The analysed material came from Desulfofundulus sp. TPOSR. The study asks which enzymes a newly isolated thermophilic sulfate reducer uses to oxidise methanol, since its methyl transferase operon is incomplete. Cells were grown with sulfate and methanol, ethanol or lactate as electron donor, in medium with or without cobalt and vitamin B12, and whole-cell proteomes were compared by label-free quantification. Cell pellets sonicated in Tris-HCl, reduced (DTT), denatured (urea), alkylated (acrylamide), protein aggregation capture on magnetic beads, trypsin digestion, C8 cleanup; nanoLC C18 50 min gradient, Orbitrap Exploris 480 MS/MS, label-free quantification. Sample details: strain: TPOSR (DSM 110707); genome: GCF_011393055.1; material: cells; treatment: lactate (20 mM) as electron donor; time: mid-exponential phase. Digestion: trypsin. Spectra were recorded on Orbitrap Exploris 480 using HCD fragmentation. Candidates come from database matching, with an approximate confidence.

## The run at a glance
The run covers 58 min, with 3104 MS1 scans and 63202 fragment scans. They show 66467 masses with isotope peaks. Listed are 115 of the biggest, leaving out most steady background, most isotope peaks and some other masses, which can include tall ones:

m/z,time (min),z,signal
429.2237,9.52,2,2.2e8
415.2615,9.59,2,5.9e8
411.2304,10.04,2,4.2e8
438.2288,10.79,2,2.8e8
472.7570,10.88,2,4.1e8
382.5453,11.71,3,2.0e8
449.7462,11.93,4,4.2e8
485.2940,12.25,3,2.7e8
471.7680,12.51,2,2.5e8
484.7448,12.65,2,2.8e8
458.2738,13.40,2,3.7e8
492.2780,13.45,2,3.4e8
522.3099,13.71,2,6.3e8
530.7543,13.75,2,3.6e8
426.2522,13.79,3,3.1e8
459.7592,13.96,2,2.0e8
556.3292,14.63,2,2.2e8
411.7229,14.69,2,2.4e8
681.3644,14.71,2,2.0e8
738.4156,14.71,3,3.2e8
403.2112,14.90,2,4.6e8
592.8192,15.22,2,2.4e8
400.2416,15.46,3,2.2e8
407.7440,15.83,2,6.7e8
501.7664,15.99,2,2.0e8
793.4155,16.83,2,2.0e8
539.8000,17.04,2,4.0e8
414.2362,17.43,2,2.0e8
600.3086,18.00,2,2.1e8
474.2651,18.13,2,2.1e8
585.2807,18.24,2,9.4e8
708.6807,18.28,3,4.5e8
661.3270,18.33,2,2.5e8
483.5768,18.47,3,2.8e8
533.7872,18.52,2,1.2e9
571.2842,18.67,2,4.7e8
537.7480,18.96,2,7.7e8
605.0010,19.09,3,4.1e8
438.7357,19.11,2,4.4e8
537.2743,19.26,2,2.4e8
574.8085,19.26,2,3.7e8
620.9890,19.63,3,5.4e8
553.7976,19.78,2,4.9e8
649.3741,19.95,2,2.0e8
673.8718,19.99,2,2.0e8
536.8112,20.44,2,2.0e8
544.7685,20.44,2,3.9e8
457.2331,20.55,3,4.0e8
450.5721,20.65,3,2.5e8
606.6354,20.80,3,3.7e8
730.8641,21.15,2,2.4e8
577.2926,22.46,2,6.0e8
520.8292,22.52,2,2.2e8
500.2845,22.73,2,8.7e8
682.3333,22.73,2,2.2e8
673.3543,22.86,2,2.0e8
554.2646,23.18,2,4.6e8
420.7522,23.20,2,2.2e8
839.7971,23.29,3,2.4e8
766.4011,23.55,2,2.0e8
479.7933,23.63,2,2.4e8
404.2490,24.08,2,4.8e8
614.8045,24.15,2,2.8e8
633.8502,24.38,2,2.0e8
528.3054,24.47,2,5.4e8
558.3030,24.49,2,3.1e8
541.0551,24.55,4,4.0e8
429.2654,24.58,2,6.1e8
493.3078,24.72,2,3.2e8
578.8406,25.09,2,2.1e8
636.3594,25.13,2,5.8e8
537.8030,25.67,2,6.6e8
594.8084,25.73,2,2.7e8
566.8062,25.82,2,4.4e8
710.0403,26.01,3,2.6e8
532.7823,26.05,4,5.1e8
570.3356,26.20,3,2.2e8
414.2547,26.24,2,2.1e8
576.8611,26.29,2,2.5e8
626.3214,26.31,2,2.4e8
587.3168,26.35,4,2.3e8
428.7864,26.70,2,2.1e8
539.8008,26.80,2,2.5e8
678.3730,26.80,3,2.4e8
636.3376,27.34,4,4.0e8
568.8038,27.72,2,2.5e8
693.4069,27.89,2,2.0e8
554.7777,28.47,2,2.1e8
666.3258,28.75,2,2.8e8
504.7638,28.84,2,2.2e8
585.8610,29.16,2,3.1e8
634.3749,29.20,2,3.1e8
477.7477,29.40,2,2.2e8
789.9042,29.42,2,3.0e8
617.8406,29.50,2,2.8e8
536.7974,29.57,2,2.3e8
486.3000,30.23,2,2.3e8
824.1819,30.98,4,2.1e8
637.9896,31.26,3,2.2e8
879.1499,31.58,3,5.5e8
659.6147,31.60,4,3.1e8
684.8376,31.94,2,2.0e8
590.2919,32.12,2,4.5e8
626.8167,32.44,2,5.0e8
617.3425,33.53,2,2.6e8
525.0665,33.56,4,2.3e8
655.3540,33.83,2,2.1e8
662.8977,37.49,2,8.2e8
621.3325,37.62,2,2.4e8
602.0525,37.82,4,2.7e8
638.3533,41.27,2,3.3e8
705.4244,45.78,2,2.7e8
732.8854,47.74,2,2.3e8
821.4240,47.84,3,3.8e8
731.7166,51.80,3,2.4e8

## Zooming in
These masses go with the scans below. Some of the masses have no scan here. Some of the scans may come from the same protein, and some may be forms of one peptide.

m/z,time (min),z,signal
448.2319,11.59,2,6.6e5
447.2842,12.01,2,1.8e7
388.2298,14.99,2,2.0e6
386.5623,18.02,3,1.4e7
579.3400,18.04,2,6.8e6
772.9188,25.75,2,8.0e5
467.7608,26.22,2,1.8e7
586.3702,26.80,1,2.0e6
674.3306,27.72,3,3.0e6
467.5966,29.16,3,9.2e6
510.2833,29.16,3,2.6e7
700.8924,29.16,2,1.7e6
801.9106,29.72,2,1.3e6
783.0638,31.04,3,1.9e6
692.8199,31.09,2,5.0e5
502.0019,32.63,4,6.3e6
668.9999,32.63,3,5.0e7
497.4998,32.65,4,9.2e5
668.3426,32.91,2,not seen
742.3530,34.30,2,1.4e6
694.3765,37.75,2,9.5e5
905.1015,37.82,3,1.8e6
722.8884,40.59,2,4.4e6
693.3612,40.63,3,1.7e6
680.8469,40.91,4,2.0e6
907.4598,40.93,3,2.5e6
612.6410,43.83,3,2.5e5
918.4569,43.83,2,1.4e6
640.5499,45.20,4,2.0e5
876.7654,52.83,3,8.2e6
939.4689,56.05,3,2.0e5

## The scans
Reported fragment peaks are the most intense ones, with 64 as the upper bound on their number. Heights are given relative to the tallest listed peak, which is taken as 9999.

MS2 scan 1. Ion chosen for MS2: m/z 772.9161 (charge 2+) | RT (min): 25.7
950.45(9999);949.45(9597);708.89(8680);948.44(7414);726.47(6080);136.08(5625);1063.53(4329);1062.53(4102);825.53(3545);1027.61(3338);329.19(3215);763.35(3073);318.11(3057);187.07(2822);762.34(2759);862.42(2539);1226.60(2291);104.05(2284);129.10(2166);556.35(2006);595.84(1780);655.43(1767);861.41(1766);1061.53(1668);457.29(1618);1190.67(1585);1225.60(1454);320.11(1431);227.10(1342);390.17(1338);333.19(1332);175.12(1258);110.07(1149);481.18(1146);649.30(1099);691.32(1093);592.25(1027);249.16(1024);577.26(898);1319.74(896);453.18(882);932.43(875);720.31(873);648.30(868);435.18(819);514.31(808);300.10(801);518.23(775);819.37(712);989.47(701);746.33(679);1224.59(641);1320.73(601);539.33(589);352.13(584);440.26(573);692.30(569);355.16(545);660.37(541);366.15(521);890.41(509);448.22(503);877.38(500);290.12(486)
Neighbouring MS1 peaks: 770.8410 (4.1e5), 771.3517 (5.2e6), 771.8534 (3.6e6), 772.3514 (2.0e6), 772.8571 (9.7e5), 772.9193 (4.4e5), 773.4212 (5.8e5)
Assignments:
y(1)	175.12
y(3)	329.19
y(4)	457.29
y(5)	556.35
y(6)	655.43
y(7)	726.47
y(8)	825.53
y(9)	1027.61
y(9)^2	514.31
y(10)	1190.67
y(10)^2	595.84
y(11)^2	660.37
y(12)^2	708.89
b(4)	355.16
b(5)	518.23
b(6)	720.31
b(7)	819.37
b(8)	890.41
b(9)	989.47
y(5)-NH3	539.33
a(6)	692.30
a(8)	862.42
internal-PEY	390.17
Y immonium	136.08
Candidate: GAPEYW[+15.9949]VAVVKPGR (0.90)
From: Large ribosomal subunit protein uL16 (rplP, A0A1M6G8I8, Desulfofundulus thermosubterraneus)

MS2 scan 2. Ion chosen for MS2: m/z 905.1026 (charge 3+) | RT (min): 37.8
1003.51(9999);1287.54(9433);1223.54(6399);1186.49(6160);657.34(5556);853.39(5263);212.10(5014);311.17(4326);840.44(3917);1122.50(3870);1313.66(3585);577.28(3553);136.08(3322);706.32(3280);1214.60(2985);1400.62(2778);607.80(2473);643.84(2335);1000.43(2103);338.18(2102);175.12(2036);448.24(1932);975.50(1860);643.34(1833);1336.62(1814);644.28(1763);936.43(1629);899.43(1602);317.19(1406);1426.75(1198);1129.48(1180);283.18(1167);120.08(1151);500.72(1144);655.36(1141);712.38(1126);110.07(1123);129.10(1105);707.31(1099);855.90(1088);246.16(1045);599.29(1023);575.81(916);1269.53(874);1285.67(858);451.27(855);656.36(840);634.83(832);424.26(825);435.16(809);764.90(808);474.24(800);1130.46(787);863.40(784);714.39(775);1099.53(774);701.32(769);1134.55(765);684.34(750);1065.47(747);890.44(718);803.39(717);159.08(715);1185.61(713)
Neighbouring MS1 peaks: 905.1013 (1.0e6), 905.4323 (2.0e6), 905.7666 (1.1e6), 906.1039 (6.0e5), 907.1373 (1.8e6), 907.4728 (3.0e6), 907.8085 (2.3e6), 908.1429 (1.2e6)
Assignments:
y(1)	175.12
y(2)	246.16
y(3)	317.19
y(4)	448.24
y(5)	577.28
y(6)	706.32
y(7)	853.39
y(8)	1000.43
y(8)^2	500.72
y(9)	1129.48
y(10)	1186.49
y(11)	1287.54
y(11)^2	644.28
y(12)	1400.62
y(15)^2	855.90
b(3)	338.18
b(4)	451.27
b(6)	655.36
b(7)	712.38
b(8)	840.44
b(9)	1003.51
b(11)	1214.60
b(11)^2	607.80
b(12)	1313.66
b(12)^2	657.34
b(13)	1426.75
y(8)-CH4SO	936.43
y(9)-CH4SO	1065.47
y(10)-CH4SO	1122.50
y(11)-CH4SO	1223.54
y(11)-H2O	1269.53
y(12)-CH4SO	1336.62
b(11)-NH3^2	599.29
a(9)	975.50
a(12)	1285.67
precursor-NH3^3	899.43
internal-TG	159.08
internal-PN	212.10
internal-PNV	311.17
internal-PNVI	424.26
internal-TGEM[+15.9949]	435.16
internal-YPNV	474.24
H immonium	110.07
F immonium	120.08
Y immonium	136.08
Candidate: LSHLGFGQYPNVITGEM[+15.9949]FEEMAAR (0.99)
From: Putative adenylylsulfate reductase-associated electron transfer protein QmoB (SAMN02745219_03060, A0A1M6L585, Desulfofundulus thermosubterraneus)

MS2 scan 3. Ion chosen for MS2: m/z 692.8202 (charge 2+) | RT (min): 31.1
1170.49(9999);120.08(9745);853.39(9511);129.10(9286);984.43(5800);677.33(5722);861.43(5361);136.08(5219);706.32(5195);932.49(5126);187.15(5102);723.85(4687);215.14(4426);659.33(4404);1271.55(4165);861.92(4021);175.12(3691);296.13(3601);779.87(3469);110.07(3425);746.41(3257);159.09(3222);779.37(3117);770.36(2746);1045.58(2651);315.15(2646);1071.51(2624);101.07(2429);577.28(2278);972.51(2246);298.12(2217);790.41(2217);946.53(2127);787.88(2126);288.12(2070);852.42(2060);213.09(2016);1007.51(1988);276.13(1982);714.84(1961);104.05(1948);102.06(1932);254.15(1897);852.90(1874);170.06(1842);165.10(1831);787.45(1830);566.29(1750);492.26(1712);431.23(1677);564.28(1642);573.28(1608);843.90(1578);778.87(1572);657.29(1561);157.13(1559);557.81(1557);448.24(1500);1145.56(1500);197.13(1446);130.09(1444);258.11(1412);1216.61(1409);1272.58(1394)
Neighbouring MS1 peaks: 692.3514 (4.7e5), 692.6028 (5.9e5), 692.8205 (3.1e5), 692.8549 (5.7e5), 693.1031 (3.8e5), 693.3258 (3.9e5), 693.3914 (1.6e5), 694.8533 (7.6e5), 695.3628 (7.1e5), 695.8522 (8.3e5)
Against scan 2, the neutral mass is about 1328.66 Da lighter. Shared peaks include scan 2's y(1), y(4), y(5), y(6) and y(7).
Assignments:
y(1)	175.12
y(4)	448.24
y(5)	577.28
y(6)	706.32
y(7)	853.39
y(8)	984.43
y(10)	1170.49
y(11)	1271.55
b(2)	215.14
b(2)-H2O	197.13
b(3)-H2O	254.15
a(2)	187.15
internal-TGE	288.12
E immonium	102.06
M immonium	104.05
F immonium	120.08
Candidate: ITGEMFEEMAAR (0.99)
From: Putative adenylylsulfate reductase-associated electron transfer protein QmoB (SAMN02745219_03060, A0A1M6L585, Desulfofundulus thermosubterraneus)

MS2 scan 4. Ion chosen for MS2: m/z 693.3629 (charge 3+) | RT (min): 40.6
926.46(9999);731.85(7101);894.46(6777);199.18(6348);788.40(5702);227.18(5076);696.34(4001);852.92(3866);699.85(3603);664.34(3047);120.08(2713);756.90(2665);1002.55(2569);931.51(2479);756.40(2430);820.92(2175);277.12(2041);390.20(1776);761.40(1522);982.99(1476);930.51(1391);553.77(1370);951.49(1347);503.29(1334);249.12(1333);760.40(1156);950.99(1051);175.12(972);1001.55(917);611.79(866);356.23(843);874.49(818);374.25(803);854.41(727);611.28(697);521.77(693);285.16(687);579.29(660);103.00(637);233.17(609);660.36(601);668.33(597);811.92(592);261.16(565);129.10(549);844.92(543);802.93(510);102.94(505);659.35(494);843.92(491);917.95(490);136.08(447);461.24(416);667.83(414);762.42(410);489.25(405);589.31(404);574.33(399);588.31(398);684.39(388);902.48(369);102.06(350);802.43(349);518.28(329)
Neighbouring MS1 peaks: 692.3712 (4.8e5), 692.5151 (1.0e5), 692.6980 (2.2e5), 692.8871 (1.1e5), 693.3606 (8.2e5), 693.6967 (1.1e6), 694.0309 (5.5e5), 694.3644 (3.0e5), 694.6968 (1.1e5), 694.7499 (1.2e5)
Assignments:
y(1)	175.12
y(8)^2	489.25
y(9)^2	553.77
y(10)^2	611.28
y(11)^2	667.83
y(12)^2	696.34
y(13)^2	731.85
y(14)^2	788.40
y(15)^2	852.92
y(16)^2	926.46
y(17)^2	982.99
b(2)	227.18
b(3)	374.25
b(4)	503.29
y(9)-CH4SO^2	521.77
y(10)-CH4SO^2	579.29
y(12)-CH4SO^2	664.34
y(13)-CH4SO^2	699.85
y(14)-CH4SO^2	756.40
y(15)-CH4SO^2	820.92
y(15)-H2O^2	843.92
y(16)-CH4SO^2	894.46
y(16)-NH3^2	917.95
b(3)-H2O	356.23
a(2)	199.18
internal-LF-CO	233.17
internal-FE-CO	249.12
internal-LF	261.16
internal-FE	277.12
internal-LFE	390.20
E immonium	102.06
F immonium	120.08
y(10)^2 iso1	611.79
y(11)^2 iso1	668.33
y(14)-CH4SO^2 iso1	756.90
Candidate: ILFELAGIDEEVAREAM[+15.9949]R (0.99)
From: Large ribosomal subunit protein uL16 (rplP, A0A1M6G8I8, Desulfofundulus thermosubterraneus)

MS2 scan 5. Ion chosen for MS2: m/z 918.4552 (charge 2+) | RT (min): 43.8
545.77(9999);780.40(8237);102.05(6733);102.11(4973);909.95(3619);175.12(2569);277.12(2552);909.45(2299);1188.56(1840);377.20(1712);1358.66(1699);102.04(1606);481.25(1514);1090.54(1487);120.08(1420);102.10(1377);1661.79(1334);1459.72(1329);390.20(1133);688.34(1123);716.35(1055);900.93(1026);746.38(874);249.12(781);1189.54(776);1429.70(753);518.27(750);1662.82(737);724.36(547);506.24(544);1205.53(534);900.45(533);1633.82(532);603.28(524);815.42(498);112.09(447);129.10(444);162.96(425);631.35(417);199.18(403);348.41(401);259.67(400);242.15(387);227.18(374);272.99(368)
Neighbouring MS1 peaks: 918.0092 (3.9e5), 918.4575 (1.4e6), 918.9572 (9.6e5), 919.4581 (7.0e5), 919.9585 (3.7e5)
Assignments:
y(1)	175.12
y(3)	377.20
y(4)	506.24
y(8)^2	481.25
y(9)	1090.54
y(9)^2	545.77
y(10)^2	603.28
y(12)^2	688.34
y(14)^2	780.40
b(2)	277.12
b(3)	390.20
b(5)	518.27
b(6)	631.35
b(7)	746.38
b(13)	1459.72
b(15)	1661.79
y(6)-NH3	716.35
y(7)-NH3	815.42
y(12)-NH3	1358.66
y(13)-NH3	1429.70
a(2)	249.12
precursor-H2O^2	909.45
precursor-NH3^2	909.95
internal-LAG	242.15
E immonium	102.05
R-NH3 immonium	112.09
F immonium	120.08
Candidate: FELAGIDEEVAREAMR (0.99)
From: Large ribosomal subunit protein uL16 (rplP, A0A1M6G8I8, Desulfofundulus thermosubterraneus)

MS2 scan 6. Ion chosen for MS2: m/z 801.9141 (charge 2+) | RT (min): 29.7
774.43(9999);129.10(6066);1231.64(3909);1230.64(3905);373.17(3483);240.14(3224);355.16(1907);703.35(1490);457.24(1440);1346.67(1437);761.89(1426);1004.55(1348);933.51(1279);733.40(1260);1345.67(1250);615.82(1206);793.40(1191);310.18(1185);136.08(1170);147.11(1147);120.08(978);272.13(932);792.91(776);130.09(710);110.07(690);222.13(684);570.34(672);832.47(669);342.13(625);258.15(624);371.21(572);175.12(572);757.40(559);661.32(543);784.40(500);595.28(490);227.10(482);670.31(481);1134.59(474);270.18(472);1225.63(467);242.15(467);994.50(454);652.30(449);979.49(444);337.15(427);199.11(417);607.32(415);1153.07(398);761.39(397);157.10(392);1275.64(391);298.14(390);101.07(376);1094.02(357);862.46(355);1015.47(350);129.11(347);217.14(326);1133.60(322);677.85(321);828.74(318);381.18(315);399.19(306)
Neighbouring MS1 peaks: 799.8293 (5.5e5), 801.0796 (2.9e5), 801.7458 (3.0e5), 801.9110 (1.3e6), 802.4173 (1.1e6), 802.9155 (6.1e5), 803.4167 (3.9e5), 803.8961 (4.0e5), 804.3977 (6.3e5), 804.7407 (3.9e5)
Assignments:
y(1)	147.11
y(2)	310.18
y(3)	457.24
y(4)	570.34
y(5)	733.40
y(6)	832.47
y(7)	933.51
y(8)	1004.55
y(9)	1133.60
y(10)	1230.64
y(10)^2	615.82
y(11)	1345.67
b(2)	258.15
b(3)	373.17
b(6)	670.31
y(1)-H2O	129.10
y(1)-NH3	130.09
y(10)-NH3^2	607.32
b(2)-H2O	240.14
b(3)-H2O	355.16
b(6)-H2O	652.30
b(9)-H2O	1015.47
b(11)-H2O	1275.64
precursor-H2O^2	792.91
precursor-NH3^2	793.40
internal-PE-CO	199.11
internal-PE	227.10
internal-PEA	298.14
internal-DPE	342.13
internal-PEATVY	661.32
F immonium	120.08
Y immonium	136.08
y(10) iso1	1231.64
y(11) iso1	1346.67
Candidate: EKDPEATVYIFYK (0.99)
From: Putative adenylylsulfate reductase-associated electron transfer protein QmoB (SAMN02745219_03060, A0A1M6L585, Desulfofundulus thermosubterraneus)

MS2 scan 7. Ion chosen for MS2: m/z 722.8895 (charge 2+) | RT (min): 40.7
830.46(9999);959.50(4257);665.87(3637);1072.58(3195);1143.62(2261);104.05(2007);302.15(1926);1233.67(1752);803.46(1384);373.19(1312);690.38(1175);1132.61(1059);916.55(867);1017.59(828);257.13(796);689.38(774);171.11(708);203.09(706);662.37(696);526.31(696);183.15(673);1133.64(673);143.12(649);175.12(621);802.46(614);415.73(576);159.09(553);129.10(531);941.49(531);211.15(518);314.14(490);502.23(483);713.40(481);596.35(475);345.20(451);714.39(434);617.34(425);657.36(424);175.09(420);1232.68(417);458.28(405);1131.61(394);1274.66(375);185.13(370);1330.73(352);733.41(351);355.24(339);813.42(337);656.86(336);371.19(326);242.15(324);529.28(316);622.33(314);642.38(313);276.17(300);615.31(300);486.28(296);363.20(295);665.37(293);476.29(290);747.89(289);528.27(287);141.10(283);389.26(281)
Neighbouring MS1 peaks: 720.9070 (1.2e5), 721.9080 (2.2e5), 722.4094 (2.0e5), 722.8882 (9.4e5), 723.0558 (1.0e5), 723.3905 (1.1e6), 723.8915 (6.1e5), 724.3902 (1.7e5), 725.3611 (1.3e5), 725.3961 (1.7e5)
Assignments:
y(1)	175.12
y(3)	363.20
y(4)	476.29
y(5)	662.37
y(7)	830.46
y(7)^2	415.73
y(8)	959.50
y(9)	1072.58
y(10)	1143.62
y(11)	1274.66
b(2)	171.11
b(3)	302.15
b(4)	373.19
b(5)	486.28
b(6)	615.31
y(8)-H2O	941.49
a(2)	143.12
a(4)	345.20
a(5)	458.28
internal-MA-CO	175.09
internal-AL	185.13
internal-MA	203.09
M immonium	104.05
W immonium	159.09
Candidate: GLMALEPAWITSR (0.99)
From: Large ribosomal subunit protein uL16 (rplP, A0A1M6G8I8, Desulfofundulus thermosubterraneus)

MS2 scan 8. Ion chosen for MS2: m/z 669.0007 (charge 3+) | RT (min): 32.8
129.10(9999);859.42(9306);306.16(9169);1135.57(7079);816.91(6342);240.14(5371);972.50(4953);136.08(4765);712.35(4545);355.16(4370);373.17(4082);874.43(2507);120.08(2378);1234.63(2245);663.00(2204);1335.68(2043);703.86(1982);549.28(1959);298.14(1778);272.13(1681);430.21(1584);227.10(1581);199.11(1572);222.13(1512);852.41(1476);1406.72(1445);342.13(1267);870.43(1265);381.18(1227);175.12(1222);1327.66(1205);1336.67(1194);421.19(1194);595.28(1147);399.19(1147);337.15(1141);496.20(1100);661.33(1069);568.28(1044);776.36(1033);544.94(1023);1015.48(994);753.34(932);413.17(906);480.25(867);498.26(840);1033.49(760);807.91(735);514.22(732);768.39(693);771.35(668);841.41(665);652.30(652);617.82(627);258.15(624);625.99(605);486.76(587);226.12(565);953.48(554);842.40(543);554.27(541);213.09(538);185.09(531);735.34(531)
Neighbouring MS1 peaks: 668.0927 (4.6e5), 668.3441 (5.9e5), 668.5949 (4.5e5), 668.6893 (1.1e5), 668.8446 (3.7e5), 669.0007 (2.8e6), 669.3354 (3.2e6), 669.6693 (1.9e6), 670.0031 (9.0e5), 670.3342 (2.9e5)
Against scan 6, this peptide measures about 402.17 Da heavier. Shared peaks include scan 6's b(2) and b(3). Moved by the same mass: scan 6's y(1) to 549.28 (y(4) here), y(2) to 712.35 (y(5) here), y(3) to 859.42 (y(6) here), y(4) to 972.50 (y(7) here), y(5) to 1135.57 (y(8) here).
Assignments:
y(1)	175.12
y(2)	306.16
y(3)	421.19
y(4)	549.28
y(5)	712.35
y(6)	859.42
y(6)^2	430.21
y(7)	972.50
y(7)^2	486.76
y(8)	1135.57
y(8)^2	568.28
y(9)	1234.63
y(9)^2	617.82
y(10)	1335.68
y(11)	1406.72
y(11)^2	703.86
y(12)^2	768.39
y(13)^2	816.91
y(13)^3	544.94
y(14)^2	874.43
b(2)	258.15
b(3)	373.17
b(7)	771.35
b(8)	870.43
b(9)	1033.49
y(6)-H2O	841.41
y(13)-H2O^2	807.91
b(2)-H2O	240.14
b(3)-H2O	355.16
b(4)-NH3^2	227.10
b(6)-H2O	652.30
b(7)-H2O	753.34
b(8)-H2O	852.41
b(9)-H2O	1015.48
precursor-H2O^3	663.00
internal-DP-CO	185.09
internal-DP	213.09
internal-PEA	298.14
internal-DPE	342.13
internal-PEAT	399.19
internal-DPEA	413.17
internal-PEATV	498.26
internal-PEATVY	661.33
F immonium	120.08
Y immonium	136.08
Candidate: EKDPEATVYIFYKDMR (0.99)
From: Putative adenylylsulfate reductase-associated electron transfer protein QmoB (SAMN02745219_03060, A0A1M6L585, Desulfofundulus thermosubterraneus)

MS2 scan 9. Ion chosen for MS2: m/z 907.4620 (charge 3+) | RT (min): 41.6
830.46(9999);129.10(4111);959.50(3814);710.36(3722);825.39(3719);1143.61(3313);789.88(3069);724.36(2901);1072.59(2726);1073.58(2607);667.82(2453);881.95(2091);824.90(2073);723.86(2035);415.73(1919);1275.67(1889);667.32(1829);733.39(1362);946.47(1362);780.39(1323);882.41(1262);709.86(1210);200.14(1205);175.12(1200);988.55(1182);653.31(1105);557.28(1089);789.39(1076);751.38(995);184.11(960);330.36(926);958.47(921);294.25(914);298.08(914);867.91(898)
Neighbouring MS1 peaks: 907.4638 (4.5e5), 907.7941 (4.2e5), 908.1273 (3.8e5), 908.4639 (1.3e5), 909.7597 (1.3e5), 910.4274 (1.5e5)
Compared with scan 7, this peptide measures about 1275.60 Da heavier. The peaks in common include that scan's y(1), y(7), y(7)^2, y(8), y(9) and y(10).
Assignments:
y(1)	175.12
y(6)	733.39
y(7)	830.46
y(7)^2	415.73
y(8)	959.50
y(9)	1072.59
y(10)	1143.61
b(2)	200.14
b(8)	780.39
b(11)^2	557.28
b(13)^2	667.32
b(14)^2	723.86
b(15)^2	789.39
b(16)^2	824.90
b(14)^2 iso1	724.36
Candidate: AKGGTEVHFGEYGLMALEPAWITSR (0.90)
From: Large ribosomal subunit protein uL16 (rplP, A0A1M6G8I8, Desulfofundulus thermosubterraneus)

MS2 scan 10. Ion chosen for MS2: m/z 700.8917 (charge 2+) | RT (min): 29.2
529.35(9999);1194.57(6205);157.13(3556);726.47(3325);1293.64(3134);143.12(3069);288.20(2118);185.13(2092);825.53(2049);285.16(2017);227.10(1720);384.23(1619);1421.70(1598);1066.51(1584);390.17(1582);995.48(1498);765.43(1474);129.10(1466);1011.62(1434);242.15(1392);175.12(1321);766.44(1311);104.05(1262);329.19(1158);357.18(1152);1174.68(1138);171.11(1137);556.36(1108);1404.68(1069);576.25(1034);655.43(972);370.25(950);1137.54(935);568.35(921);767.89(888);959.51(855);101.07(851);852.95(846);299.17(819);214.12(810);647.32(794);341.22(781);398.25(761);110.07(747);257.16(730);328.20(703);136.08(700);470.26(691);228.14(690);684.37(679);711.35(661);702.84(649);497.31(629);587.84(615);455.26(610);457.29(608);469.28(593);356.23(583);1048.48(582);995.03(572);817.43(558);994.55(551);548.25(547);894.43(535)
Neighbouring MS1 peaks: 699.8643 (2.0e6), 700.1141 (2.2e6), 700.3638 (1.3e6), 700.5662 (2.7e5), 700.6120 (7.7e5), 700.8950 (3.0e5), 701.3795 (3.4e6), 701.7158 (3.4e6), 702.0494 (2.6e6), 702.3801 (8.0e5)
Relative to scan 1, the neutral mass is about 144.05 Da lighter. Recurring here: scan 1's y(1), y(3), y(4), y(5), y(6), y(7) and y(8). Shifted by that mass: scan 1's b(6) to 576.25 (b(4) here).
Assignments:
y(1)	175.12
y(3)	329.19
y(4)	457.29
y(5)	556.36
y(6)	655.43
y(7)	726.47
y(8)	825.53
y(9)	1011.62
y(10)	1174.68
y(10)^2	587.84
b(2)	227.10
b(3)	390.17
b(4)	576.25
a(4)	548.25
Y immonium	136.08
Candidate: PEYWVAVVKPGR (0.99)
From: Large ribosomal subunit protein uL16 (rplP, A0A1M6G8I8, Desulfofundulus thermosubterraneus)

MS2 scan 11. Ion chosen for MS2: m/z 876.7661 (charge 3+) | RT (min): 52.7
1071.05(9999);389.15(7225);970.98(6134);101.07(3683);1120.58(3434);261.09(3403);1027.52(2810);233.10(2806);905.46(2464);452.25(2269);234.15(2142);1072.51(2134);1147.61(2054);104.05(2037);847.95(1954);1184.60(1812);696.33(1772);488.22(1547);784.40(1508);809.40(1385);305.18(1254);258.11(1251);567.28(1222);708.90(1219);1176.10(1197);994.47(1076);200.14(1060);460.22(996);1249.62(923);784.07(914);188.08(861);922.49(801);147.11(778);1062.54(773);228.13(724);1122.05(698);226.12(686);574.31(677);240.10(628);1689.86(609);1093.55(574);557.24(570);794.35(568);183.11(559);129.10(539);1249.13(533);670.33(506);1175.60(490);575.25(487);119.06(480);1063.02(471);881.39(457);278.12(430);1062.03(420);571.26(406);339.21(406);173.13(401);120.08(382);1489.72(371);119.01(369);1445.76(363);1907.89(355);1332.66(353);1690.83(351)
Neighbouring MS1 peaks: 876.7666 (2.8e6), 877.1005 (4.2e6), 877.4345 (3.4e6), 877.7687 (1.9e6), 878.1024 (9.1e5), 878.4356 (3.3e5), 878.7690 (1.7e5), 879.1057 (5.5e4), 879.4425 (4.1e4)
Assignments:
y(1)	147.11
b(2)	261.09
b(3)	389.15
b(4)	488.22
b(5)	575.25
y(1)-H2O	129.10
y(8)-NH3^2	452.25
y(18)-NH3^2	1062.03
y(20)-NH3^2	1175.60
b(5)-H2O	557.24
b(6)-H2O	670.33
a(2)	233.10
a(4)	460.22
Q immonium	101.07
M immonium	104.05
F immonium	120.08
y(18)-NH3^2 iso1	1062.54
y(20)-NH3^2 iso1	1176.10
Candidate: MEQVSIMDYDRIPQ[+0.9840]IIAEFAEK as its M+1 isotope (0.50); or MEQVSIMDYDRIPQIIAEFAEK as its M+2 isotope (0.10)
Either deamidation, or the instrument picked a heavier isotope.
From: a variant or close relative of Putative adenylylsulfate reductase-associated electron transfer protein QmoB (SAMN02745219_03060, A0A1M6L585, Desulfofundulus thermosubterraneus), if the peptide is right

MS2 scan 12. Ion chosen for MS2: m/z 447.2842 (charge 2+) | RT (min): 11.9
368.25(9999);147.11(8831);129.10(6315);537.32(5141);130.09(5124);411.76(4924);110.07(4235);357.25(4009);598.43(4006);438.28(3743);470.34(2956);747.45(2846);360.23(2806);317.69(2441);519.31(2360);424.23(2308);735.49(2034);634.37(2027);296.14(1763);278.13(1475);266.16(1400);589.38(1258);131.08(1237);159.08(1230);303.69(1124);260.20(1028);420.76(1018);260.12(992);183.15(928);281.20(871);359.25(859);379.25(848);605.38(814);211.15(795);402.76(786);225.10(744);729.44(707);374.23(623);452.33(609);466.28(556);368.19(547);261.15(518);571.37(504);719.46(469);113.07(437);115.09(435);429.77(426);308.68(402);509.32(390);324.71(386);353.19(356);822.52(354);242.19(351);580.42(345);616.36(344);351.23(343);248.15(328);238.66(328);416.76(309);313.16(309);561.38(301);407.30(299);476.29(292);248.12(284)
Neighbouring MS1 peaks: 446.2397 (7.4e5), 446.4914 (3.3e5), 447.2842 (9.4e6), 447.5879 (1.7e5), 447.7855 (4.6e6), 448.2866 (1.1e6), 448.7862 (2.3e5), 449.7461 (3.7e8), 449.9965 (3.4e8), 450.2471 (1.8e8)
Assignments:
y(1)	147.11
y(2)	260.20
y(3)	357.25
y(4)	470.34
y(5)	598.43
y(6)	735.49
y(6)^2	368.25
y(7)	822.52
y(7)^2	411.76
b(2)	159.08
b(3)	296.14
b(4)	424.23
b(5)	537.32
b(6)	634.37
b(6)^2	317.69
b(7)	747.45
b(7)^2	374.23
y(1)-H2O	129.10
y(1)-NH3	130.09
y(2)-H2O	242.19
y(4)-H2O	452.33
y(7)-H2O^2	402.76
b(3)-H2O	278.13
b(5)-H2O	519.31
b(6)-H2O	616.36
b(6)-H2O^2	308.68
b(7)-H2O	729.44
a(2)	131.08
a(5)	509.32
a(7)	719.46
precursor-H2O^2	438.28
internal-LP-CO	183.15
internal-LP	211.15
internal-SH	225.10
internal-HK	266.16
internal-SHK	353.19
internal-HKL	379.25
internal-SHKL	466.28
H immonium	110.07
Candidate: ASHKLPIK (0.99)
From: Large ribosomal subunit protein uL16 (rplP, A0A1M6G8I8, Desulfofundulus thermosubterraneus)

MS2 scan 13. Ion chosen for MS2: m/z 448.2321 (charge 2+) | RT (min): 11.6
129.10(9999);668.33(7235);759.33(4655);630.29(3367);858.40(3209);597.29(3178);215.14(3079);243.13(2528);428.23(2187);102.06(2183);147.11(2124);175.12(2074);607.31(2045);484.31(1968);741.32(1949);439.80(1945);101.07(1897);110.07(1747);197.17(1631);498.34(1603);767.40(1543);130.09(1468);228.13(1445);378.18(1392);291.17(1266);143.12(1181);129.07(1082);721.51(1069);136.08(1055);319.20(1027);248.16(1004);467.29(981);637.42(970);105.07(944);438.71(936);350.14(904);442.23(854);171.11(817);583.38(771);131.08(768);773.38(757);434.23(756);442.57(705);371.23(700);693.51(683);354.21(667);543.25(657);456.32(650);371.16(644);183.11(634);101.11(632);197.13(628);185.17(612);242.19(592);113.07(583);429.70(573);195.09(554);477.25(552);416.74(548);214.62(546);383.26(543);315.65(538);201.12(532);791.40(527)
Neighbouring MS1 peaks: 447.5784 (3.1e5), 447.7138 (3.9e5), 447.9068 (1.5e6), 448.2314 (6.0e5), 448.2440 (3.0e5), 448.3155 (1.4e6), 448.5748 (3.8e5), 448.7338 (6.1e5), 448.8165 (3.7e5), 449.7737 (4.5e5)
Assignments:
y(1)	147.11
y(2)	248.16
y(3)	319.20
y(4)	434.23
y(5)	597.29
y(6)	668.33
y(7)	767.40
b(2)	129.07
b(3)	228.13
y(1)-H2O	129.10
y(1)-NH3	130.09
b(7)-H2O	630.29
a(2)	101.07
internal-AYD	350.14
K immonium	101.11
Y immonium	136.08
Candidate: GAVAYDATK (0.99)
From: Putative adenylylsulfate reductase-associated electron transfer protein QmoB (SAMN02745219_03060, A0A1M6L585, Desulfofundulus thermosubterraneus)

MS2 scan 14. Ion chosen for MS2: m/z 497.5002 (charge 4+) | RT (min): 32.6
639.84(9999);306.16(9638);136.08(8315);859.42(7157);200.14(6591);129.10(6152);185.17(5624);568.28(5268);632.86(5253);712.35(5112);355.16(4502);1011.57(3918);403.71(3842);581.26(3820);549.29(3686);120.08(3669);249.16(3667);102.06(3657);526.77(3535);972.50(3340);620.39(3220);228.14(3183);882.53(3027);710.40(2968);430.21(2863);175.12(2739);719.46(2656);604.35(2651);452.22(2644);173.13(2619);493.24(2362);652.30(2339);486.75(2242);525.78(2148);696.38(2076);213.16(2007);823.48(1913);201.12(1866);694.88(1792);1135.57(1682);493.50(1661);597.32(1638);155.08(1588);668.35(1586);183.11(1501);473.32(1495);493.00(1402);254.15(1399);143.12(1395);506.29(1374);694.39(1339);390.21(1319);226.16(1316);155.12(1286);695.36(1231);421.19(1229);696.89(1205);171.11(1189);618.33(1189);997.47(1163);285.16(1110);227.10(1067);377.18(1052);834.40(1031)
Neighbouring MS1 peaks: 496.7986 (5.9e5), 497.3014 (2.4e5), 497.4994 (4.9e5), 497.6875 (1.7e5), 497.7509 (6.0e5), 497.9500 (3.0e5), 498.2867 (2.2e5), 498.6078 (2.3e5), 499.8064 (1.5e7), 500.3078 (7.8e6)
Compared with scan 8, this peptide measures about 18.01 Da lighter. The peaks in common include that scan's y(4), y(5), y(6), y(6)^2, y(7), y(7)^2, y(8) and y(8)^2. Moved by the same mass: that scan's b(3) to 355.16.
Assignments:
y(1)	175.12
y(2)	306.16
y(3)	421.19
y(4)	549.29
y(5)	712.35
y(6)	859.42
y(6)^2	430.21
y(7)	972.50
y(7)^2	486.75
y(8)	1135.57
y(8)^2	568.28
y(10)^2	668.35
b(3)	355.16
b(4)	452.22
b(5)	581.26
b(6)	652.30
b(7)^2	377.18
b(8)-H2O	834.40
b(9)-H2O	997.47
precursor-NH3^4	493.24
internal-TV-CO	173.13
internal-TV-H2O	183.11
internal-TV	201.12
internal-PE	227.10
E immonium	102.06
F immonium	120.08
Y immonium	136.08
precursor-NH3^4 iso1	493.50
Candidate: [-18.0106]-EKDPEATVYIFYKDMR (0.55)
From: Putative adenylylsulfate reductase-associated electron transfer protein QmoB (SAMN02745219_03060, A0A1M6L585, Desulfofundulus thermosubterraneus), if the peptide is right

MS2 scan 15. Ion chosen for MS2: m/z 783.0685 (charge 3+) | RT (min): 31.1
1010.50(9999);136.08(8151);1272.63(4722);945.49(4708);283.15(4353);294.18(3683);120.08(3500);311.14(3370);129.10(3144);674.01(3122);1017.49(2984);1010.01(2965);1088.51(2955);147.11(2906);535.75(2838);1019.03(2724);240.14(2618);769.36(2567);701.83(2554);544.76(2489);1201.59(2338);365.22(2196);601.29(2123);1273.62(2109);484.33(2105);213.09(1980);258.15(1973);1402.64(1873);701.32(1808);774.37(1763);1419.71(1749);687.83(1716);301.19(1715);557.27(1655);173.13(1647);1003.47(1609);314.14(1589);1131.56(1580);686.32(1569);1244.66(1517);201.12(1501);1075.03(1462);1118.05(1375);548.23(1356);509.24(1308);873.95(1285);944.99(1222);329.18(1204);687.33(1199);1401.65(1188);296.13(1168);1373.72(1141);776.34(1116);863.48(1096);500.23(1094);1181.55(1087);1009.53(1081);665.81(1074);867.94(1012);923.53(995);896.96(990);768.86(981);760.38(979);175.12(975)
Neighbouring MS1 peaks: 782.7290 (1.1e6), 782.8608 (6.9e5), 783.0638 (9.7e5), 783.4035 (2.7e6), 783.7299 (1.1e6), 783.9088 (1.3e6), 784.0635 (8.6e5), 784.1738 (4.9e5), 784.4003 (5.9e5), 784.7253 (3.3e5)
Assignments:
y(1)	175.12
y(11)	1244.66
y(18)^2	1010.01
b(2)	201.12
b(3)	258.15
b(4)	329.18
b(3)-H2O	240.14
a(2)	173.13
a(4)	301.19
F immonium	120.08
Candidate: ISGAPGMFDVQIKQN[+0.9840]GNLATER (0.50); or ISGAPGMFDVQIKQNGN[+0.9840]LATER (0.15); or ISGAPGMFDVQIKQ[+0.9840]NGNLATER (0.05)
Localization is not certain.
From: Putative adenylylsulfate reductase-associated electron transfer protein QmoB (SAMN02745219_03060, A0A1M6L585, Desulfofundulus thermosubterraneus), if the peptide is right

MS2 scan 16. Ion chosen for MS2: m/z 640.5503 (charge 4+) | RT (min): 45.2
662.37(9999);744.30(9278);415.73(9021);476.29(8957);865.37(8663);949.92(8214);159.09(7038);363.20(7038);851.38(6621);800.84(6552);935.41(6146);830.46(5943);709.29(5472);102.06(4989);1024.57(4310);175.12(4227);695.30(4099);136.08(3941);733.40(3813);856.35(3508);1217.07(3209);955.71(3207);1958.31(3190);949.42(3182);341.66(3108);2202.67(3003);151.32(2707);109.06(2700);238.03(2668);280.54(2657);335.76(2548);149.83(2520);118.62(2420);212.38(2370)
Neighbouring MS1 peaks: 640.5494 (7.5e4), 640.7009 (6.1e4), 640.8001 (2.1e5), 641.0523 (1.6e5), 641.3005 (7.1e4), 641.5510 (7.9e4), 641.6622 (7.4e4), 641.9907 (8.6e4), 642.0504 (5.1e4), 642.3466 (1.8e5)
Assignments:
y(1)	175.12
y(3)	363.20
y(4)	476.29
y(5)	662.37
y(6)	733.40
y(7)	830.46
y(7)^2	415.73
b(14)^2	744.30
b(15)^2	800.84
b(16)^2	865.37
b(18)^2	949.42
b(16)-H2O^2	856.35
E immonium	102.06
Y immonium	136.08
W immonium	159.09
Candidate: GGTEVHFGEYGLMALEPAWITSR with a calcium ion in place of two protons (+37.947 Da) (unlocalised) (0.40)
From: Large ribosomal subunit protein uL16 (rplP, A0A1M6G8I8, Desulfofundulus thermosubterraneus), if the peptide is right

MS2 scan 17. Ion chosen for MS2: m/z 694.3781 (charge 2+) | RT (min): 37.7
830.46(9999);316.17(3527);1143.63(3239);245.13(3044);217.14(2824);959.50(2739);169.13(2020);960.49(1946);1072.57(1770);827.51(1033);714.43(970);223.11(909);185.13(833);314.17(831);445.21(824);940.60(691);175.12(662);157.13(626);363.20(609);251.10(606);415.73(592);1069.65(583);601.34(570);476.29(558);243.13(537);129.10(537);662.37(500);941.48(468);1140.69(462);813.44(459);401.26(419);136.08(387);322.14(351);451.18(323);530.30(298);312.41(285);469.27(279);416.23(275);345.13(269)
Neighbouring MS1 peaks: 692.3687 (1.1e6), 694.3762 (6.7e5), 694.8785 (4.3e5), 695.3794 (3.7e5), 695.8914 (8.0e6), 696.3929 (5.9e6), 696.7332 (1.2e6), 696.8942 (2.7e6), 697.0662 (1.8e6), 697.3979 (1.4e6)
Relative to scan 7, the neutral mass is about 57.02 Da lighter. Shared peaks include scan 7's y(3), y(4), y(5), y(7), y(7)^2, y(8), y(9) and y(10). Moved by the same mass: scan 7's b(3) to 245.13 (b(2) here), b(4) to 316.17 (b(3) here).
Assignments:
y(1)	175.12
y(3)	363.20
y(4)	476.29
y(5)	662.37
y(7)	830.46
y(7)^2	415.73
y(8)	959.50
y(9)	1072.57
y(10)	1143.63
b(2)	245.13
b(3)	316.17
y(7)-NH3	813.44
y(8)-H2O	941.48
a(2)	217.14
internal-AL-CO	157.13
internal-AL	185.13
internal-LE	243.13
internal-ALE	314.17
Candidate: LMALEPAWITSR (0.99)
From: Large ribosomal subunit protein uL16 (rplP, A0A1M6G8I8, Desulfofundulus thermosubterraneus)

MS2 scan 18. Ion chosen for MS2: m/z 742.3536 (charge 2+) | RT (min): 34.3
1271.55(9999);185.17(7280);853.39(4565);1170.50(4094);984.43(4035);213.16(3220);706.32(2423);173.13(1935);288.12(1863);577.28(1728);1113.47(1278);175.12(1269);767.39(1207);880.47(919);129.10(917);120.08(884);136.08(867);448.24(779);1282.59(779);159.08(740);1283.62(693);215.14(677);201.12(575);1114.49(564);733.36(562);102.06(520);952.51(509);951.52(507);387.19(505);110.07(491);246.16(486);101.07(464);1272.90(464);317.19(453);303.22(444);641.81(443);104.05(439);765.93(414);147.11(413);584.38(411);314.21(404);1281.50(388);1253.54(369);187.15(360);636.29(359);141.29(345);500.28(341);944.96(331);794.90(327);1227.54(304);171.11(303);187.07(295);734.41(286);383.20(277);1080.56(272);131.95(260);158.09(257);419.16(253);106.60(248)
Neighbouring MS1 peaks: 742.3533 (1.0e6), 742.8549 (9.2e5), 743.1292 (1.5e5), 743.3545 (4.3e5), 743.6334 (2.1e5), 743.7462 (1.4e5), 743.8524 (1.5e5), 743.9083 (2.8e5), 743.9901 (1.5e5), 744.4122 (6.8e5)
Relative to scan 3, the neutral mass is about 99.07 Da heavier. Shared peaks include that scan's y(1), y(4), y(5), y(6), y(7), y(8), y(10) and y(11). Shifted by that mass: that scan's b(2) to 314.21 (b(3) here).
Assignments:
y(1)	175.12
y(2)	246.16
y(3)	317.19
y(4)	448.24
y(5)	577.28
y(6)	706.32
y(7)	853.39
y(8)	984.43
y(9)	1113.47
y(10)	1170.50
y(11)	1271.55
y(11)^2	636.29
b(2)	213.16
b(3)	314.21
b(5)	500.28
y(1)-NH3	158.09
y(11)-H2O	1253.54
a(2)	185.17
precursor-H2O^2	733.36
internal-TG	159.08
internal-GE	187.07
internal-IT	215.14
internal-TGE	288.12
internal-TGEM	419.16
E immonium	102.06
M immonium	104.05
F immonium	120.08
Candidate: VITGEMFEEMAAR (0.99)
From: Putative adenylylsulfate reductase-associated electron transfer protein QmoB (SAMN02745219_03060, A0A1M6L585, Desulfofundulus thermosubterraneus)

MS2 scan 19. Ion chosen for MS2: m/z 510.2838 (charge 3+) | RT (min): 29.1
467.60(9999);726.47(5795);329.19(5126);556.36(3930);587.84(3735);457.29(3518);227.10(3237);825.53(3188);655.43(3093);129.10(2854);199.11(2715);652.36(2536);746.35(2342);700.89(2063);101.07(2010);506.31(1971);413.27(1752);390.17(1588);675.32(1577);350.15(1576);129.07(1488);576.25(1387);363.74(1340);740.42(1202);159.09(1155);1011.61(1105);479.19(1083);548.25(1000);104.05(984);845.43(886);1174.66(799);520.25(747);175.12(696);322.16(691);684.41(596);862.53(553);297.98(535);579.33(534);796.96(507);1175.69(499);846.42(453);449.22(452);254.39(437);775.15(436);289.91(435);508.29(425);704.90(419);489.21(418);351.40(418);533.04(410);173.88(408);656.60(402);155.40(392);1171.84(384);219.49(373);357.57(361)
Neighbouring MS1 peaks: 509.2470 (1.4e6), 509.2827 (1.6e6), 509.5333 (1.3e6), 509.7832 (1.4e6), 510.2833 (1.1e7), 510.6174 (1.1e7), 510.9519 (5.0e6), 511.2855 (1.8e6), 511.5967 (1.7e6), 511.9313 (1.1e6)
Relative to scan 1, the neutral mass is about 15.99 Da lighter. The peaks in common include that scan's y(1), y(3), y(4), y(5), y(6), y(7) and y(8). Shifted by that mass, divided by the ion's charge: scan 1's y(9) to 1011.61, y(9)^2 to 506.31, y(10)^2 to 587.84, y(11)^2 to 652.36, y(12)^2 to 700.89.
Assignments:
y(1)	175.12
y(3)	329.19
y(4)	457.29
y(5)	556.36
y(6)	655.43
y(7)	726.47
y(7)^2	363.74
y(8)	825.53
y(8)^2	413.27
y(9)	1011.61
y(9)^2	506.31
y(10)^2	587.84
y(11)^2	652.36
y(12)^2	700.89
y(12)^3	467.60
b(2)	129.07
y(10)-NH3^2	579.33
a(2)	101.07
internal-PE-CO	199.11
internal-PE	227.10
internal-YW	350.15
internal-PEY	390.17
internal-YWV	449.22
internal-EYW	479.19
internal-YWVA	520.25
internal-PEYW	576.25
internal-PEYWV	675.32
internal-PEYWVA	746.35
W immonium	159.09
Candidate: GAPEYWVAVVKPGR (0.99)
From: Large ribosomal subunit protein uL16 (rplP, A0A1M6G8I8, Desulfofundulus thermosubterraneus)

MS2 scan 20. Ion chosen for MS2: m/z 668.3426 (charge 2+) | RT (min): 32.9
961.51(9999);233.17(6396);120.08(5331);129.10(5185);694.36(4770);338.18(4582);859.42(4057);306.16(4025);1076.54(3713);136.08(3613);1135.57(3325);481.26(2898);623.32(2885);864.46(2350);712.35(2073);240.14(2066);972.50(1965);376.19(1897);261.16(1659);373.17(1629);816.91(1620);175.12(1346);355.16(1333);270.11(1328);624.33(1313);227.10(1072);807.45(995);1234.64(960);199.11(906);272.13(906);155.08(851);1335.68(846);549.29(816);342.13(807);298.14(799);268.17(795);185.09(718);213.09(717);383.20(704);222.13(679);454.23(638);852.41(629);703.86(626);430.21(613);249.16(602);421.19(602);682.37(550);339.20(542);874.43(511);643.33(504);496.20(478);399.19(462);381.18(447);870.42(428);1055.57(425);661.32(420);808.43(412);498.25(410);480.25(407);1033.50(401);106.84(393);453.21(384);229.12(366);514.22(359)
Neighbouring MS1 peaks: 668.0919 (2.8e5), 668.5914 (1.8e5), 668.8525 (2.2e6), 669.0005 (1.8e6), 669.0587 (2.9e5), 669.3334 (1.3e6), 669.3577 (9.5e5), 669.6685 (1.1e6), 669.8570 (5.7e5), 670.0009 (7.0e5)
Against scan 8, this peptide measures about 669.31 Da lighter. Recurring here: scan 8's y(3), y(4), y(5), y(6), y(6)^2, y(7), y(8) and y(9).
Assignments:
y(1)	175.12
y(2)	306.16
y(3)	421.19
y(4)	549.29
y(5)	712.35
y(6)	859.42
y(6)^2	430.21
y(7)	972.50
y(8)	1135.57
y(9)	1234.64
b(5)	624.33
precursor	1335.68
F immonium	120.08
Y immonium	136.08
Candidate: TVYIFYKDMR (0.99)
From: Putative adenylylsulfate reductase-associated electron transfer protein QmoB (SAMN02745219_03060, A0A1M6L585, Desulfofundulus thermosubterraneus)

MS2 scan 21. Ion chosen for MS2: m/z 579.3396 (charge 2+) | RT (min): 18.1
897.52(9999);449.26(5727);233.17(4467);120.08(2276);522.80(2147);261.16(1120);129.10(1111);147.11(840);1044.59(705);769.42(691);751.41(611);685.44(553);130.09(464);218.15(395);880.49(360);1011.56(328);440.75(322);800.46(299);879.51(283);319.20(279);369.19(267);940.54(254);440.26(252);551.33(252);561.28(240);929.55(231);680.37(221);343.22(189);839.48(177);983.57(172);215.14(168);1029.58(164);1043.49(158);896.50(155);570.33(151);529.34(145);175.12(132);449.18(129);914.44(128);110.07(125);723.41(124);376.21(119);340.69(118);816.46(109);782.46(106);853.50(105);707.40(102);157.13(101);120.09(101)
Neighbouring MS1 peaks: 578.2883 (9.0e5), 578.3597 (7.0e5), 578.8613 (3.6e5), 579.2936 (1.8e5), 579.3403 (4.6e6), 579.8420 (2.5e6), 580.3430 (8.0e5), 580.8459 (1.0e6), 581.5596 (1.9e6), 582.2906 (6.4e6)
Assignments:
y(1)	147.11
y(2)	218.15
y(3)	319.20
y(5)	529.34
y(6)	685.44
y(6)^2	343.22
y(7)	800.46
y(8)	897.52
y(8)^2	449.26
y(9)	1044.59
y(9)^2	522.80
b(2)	261.16
b(7)	839.48
b(8)	940.54
b(9)	1011.56
y(1)-H2O	129.10
y(1)-NH3	130.09
y(7)-H2O	782.46
y(8)-H2O	879.51
y(8)-NH3	880.49
y(8)-H2O^2	440.26
y(8)-NH3^2	440.75
a(2)	233.17
a(9)	983.57
precursor-H2O^2	570.33
internal-IT	215.14
internal-PDR	369.19
internal-PDRPIT	680.37
F immonium	120.08
Candidate: IFPDRPITAK (0.99)
From: Large ribosomal subunit protein uL16 (rplP, A0A1M6G8I8, Desulfofundulus thermosubterraneus)

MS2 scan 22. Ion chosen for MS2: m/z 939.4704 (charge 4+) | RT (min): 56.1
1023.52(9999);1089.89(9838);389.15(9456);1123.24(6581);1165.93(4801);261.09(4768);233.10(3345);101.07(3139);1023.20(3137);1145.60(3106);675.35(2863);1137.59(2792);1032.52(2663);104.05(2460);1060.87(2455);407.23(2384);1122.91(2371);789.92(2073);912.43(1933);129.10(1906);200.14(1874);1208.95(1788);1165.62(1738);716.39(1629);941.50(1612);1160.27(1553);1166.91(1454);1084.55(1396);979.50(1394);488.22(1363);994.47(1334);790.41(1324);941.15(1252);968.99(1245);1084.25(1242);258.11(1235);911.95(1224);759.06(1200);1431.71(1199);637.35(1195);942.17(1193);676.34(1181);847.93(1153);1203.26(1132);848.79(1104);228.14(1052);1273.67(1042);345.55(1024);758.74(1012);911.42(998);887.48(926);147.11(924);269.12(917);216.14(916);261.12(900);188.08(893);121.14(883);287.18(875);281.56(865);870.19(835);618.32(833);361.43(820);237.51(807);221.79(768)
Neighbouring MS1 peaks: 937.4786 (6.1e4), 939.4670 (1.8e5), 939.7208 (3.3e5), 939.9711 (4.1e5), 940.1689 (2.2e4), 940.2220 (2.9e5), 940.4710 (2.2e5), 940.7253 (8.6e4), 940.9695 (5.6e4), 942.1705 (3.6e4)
Assignments:
y(1)	147.11
y(3)	407.23
y(5)	618.32
y(6)	675.35
y(9)	1032.52
y(10)	1145.60
y(11)	1273.67
y(11)^2	637.35
b(2)	261.09
b(3)	389.15
b(4)	488.22
b(31)^3	1203.26
y(1)-H2O	129.10
b(17)-NH3^2	994.47
a(2)	233.10
Q immonium	101.07
M immonium	104.05
Candidate: MEQVSIMDYDRIPQ[+0.9840]IIAEFAEKLEEVGPNPYK as its M+1 isotope (0.55); or MEQVSIMDYDRIPQIIAEFAEKLEEVGPNPYK as its M+2 isotope (0.30)
Either deamidation, or the instrument picked a heavier isotope.
From: a variant or close relative of Putative adenylylsulfate reductase-associated electron transfer protein QmoB (SAMN02745219_03060, A0A1M6L585, Desulfofundulus thermosubterraneus)

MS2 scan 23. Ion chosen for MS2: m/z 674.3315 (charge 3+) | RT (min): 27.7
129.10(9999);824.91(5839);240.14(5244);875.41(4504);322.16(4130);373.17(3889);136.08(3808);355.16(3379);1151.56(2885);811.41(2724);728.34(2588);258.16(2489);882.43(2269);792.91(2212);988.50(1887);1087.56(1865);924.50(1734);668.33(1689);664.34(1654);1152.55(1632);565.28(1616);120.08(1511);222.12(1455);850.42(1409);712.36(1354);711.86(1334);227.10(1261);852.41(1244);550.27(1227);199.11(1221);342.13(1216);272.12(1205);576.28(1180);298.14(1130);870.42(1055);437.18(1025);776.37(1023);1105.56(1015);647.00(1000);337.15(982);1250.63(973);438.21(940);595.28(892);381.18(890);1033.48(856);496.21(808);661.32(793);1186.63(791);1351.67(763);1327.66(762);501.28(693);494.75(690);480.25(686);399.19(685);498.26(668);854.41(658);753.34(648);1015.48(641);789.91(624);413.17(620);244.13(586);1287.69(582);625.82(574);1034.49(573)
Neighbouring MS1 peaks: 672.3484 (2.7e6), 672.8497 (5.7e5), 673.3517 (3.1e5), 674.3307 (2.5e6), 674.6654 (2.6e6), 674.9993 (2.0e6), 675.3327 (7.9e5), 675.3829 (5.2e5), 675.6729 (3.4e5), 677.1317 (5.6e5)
Compared with scan 8, this peptide measures about 15.99 Da heavier. Shared peaks include that scan's b(3), b(8) and b(9). Moved by the same mass: that scan's y(2) to 322.16, y(3) to 437.18, y(4) to 565.28, y(5) to 728.34, y(6) to 875.41.
Assignments:
y(2)	322.16
y(3)	437.18
y(4)	565.28
y(5)	728.34
y(6)	875.41
y(6)^2	438.21
y(7)	988.50
y(7)^2	494.75
y(8)	1151.56
y(8)^2	576.28
y(9)	1250.63
y(9)^2	625.82
y(10)	1351.67
y(11)^2	711.86
y(13)^2	824.91
y(13)^3	550.27
y(14)^2	882.43
b(3)	373.17
b(8)	870.42
b(9)	1033.48
b(13)^2	792.91
b(14)^2	850.42
y(2)-CH4SO	258.16
y(4)-CH4SO	501.28
y(5)-CH4SO	664.34
y(6)-CH4SO	811.41
y(7)-CH4SO	924.50
y(8)-CH4SO	1087.56
y(9)-CH4SO	1186.63
y(10)-CH4SO	1287.69
b(2)-H2O	240.14
b(3)-H2O	355.16
b(4)-NH3^2	227.10
b(7)-H2O	753.34
b(8)-H2O	852.41
b(9)-H2O	1015.48
precursor-H2O^3	668.33
internal-KD	244.13
internal-PEA	298.14
internal-DPE	342.13
internal-PEAT	399.19
internal-DPEA	413.17
internal-PEATV	498.26
internal-PEATVY	661.32
F immonium	120.08
Y immonium	136.08
y(11)^2 iso1	712.36
Candidate: EKDPEATVYIFYKDM[+15.9949]R (0.99)
From: Putative adenylylsulfate reductase-associated electron transfer protein QmoB (SAMN02745219_03060, A0A1M6L585, Desulfofundulus thermosubterraneus)

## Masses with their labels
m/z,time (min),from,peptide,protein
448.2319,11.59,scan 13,GAVAYDATK,Putative adenylylsulfate reductase-associated electron transfer protein QmoB (A0A1M6L585)
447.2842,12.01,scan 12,ASHKLPIK,rplP
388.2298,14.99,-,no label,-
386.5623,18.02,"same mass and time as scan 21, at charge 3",IFPDRPITAK,rplP
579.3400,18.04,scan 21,IFPDRPITAK,rplP
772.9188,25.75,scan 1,GAPEYW[+15.9949]VAVVKPGR,rplP
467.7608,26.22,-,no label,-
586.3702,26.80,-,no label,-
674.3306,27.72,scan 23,EKDPEATVYIFYKDM[+15.9949]R,Putative adenylylsulfate reductase-associated electron transfer protein QmoB (A0A1M6L585)
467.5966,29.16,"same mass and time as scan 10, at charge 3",PEYWVAVVKPGR,rplP
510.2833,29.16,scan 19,GAPEYWVAVVKPGR,rplP
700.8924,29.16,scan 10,PEYWVAVVKPGR,rplP
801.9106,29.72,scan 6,EKDPEATVYIFYK,Putative adenylylsulfate reductase-associated electron transfer protein QmoB (A0A1M6L585)
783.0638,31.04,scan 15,ISGAPGMFDVQIKQN[+0.9840]GNLATER (uncertain),"Putative adenylylsulfate reductase-associated electron transfer protein QmoB (A0A1M6L585), if the peptide is right"
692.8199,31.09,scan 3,ITGEMFEEMAAR,Putative adenylylsulfate reductase-associated electron transfer protein QmoB (A0A1M6L585)
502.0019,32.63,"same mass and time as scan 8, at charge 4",EKDPEATVYIFYKDMR,Putative adenylylsulfate reductase-associated electron transfer protein QmoB (A0A1M6L585)
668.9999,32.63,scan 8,EKDPEATVYIFYKDMR,Putative adenylylsulfate reductase-associated electron transfer protein QmoB (A0A1M6L585)
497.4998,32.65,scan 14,[-18.0106]-EKDPEATVYIFYKDMR (uncertain),"Putative adenylylsulfate reductase-associated electron transfer protein QmoB (A0A1M6L585), if the peptide is right"
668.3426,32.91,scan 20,TVYIFYKDMR,Putative adenylylsulfate reductase-associated electron transfer protein QmoB (A0A1M6L585)
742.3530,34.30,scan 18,VITGEMFEEMAAR,Putative adenylylsulfate reductase-associated electron transfer protein QmoB (A0A1M6L585)
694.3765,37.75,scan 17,LMALEPAWITSR,rplP
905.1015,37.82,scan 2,LSHLGFGQYPNVITGEM[+15.9949]FEEMAAR,Putative adenylylsulfate reductase-associated electron transfer protein QmoB (A0A1M6L585)
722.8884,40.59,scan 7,GLMALEPAWITSR,rplP
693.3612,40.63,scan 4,ILFELAGIDEEVAREAM[+15.9949]R,rplP
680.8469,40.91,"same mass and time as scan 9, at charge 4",AKGGTEVHFGEYGLMALEPAWITSR,rplP
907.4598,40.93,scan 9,AKGGTEVHFGEYGLMALEPAWITSR,rplP
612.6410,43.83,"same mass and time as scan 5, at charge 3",FELAGIDEEVAREAMR,rplP
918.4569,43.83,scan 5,FELAGIDEEVAREAMR,rplP
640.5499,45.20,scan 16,GGTEVHFGEYGLMALEPAWITSR with a calcium ion in place of two protons (+37.947 Da); the site is not settled (only a guess),"rplP, if the peptide is right"
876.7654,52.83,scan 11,MEQVSIMDYDRIPQ[+0.9840]IIAEFAEK as its M+1 isotope (only a guess),"a variant or close relative of Putative adenylylsulfate reductase-associated electron transfer protein QmoB (A0A1M6L585), if the peptide is right"
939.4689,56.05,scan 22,MEQVSIMDYDRIPQ[+0.9840]IIAEFAEKLEEVGPNPYK as its M+1 isotope (uncertain),a variant or close relative of Putative adenylylsulfate reductase-associated electron transfer protein QmoB (A0A1M6L585)

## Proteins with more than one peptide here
- Scans 1, 4, 5, 7, 9, 10, 12, 17, 19 and 21: 9 peptides of Large ribosomal subunit protein uL16 (rplP, A0A1M6G8I8, Desulfofundulus thermosubterraneus). These scans cover residues 22-46, 69-78, 89-120 and 122-129 of its 142 residues. Scan 16 may belong here too.
- Scans 2, 3, 6, 8, 13, 18, 20, 22 and 23: 8 peptides of Putative adenylylsulfate reductase-associated electron transfer protein QmoB (SAMN02745219_03060, A0A1M6L585, Desulfofundulus thermosubterraneus) or of its close relatives. Scans 11, 14 and 15 may belong here too.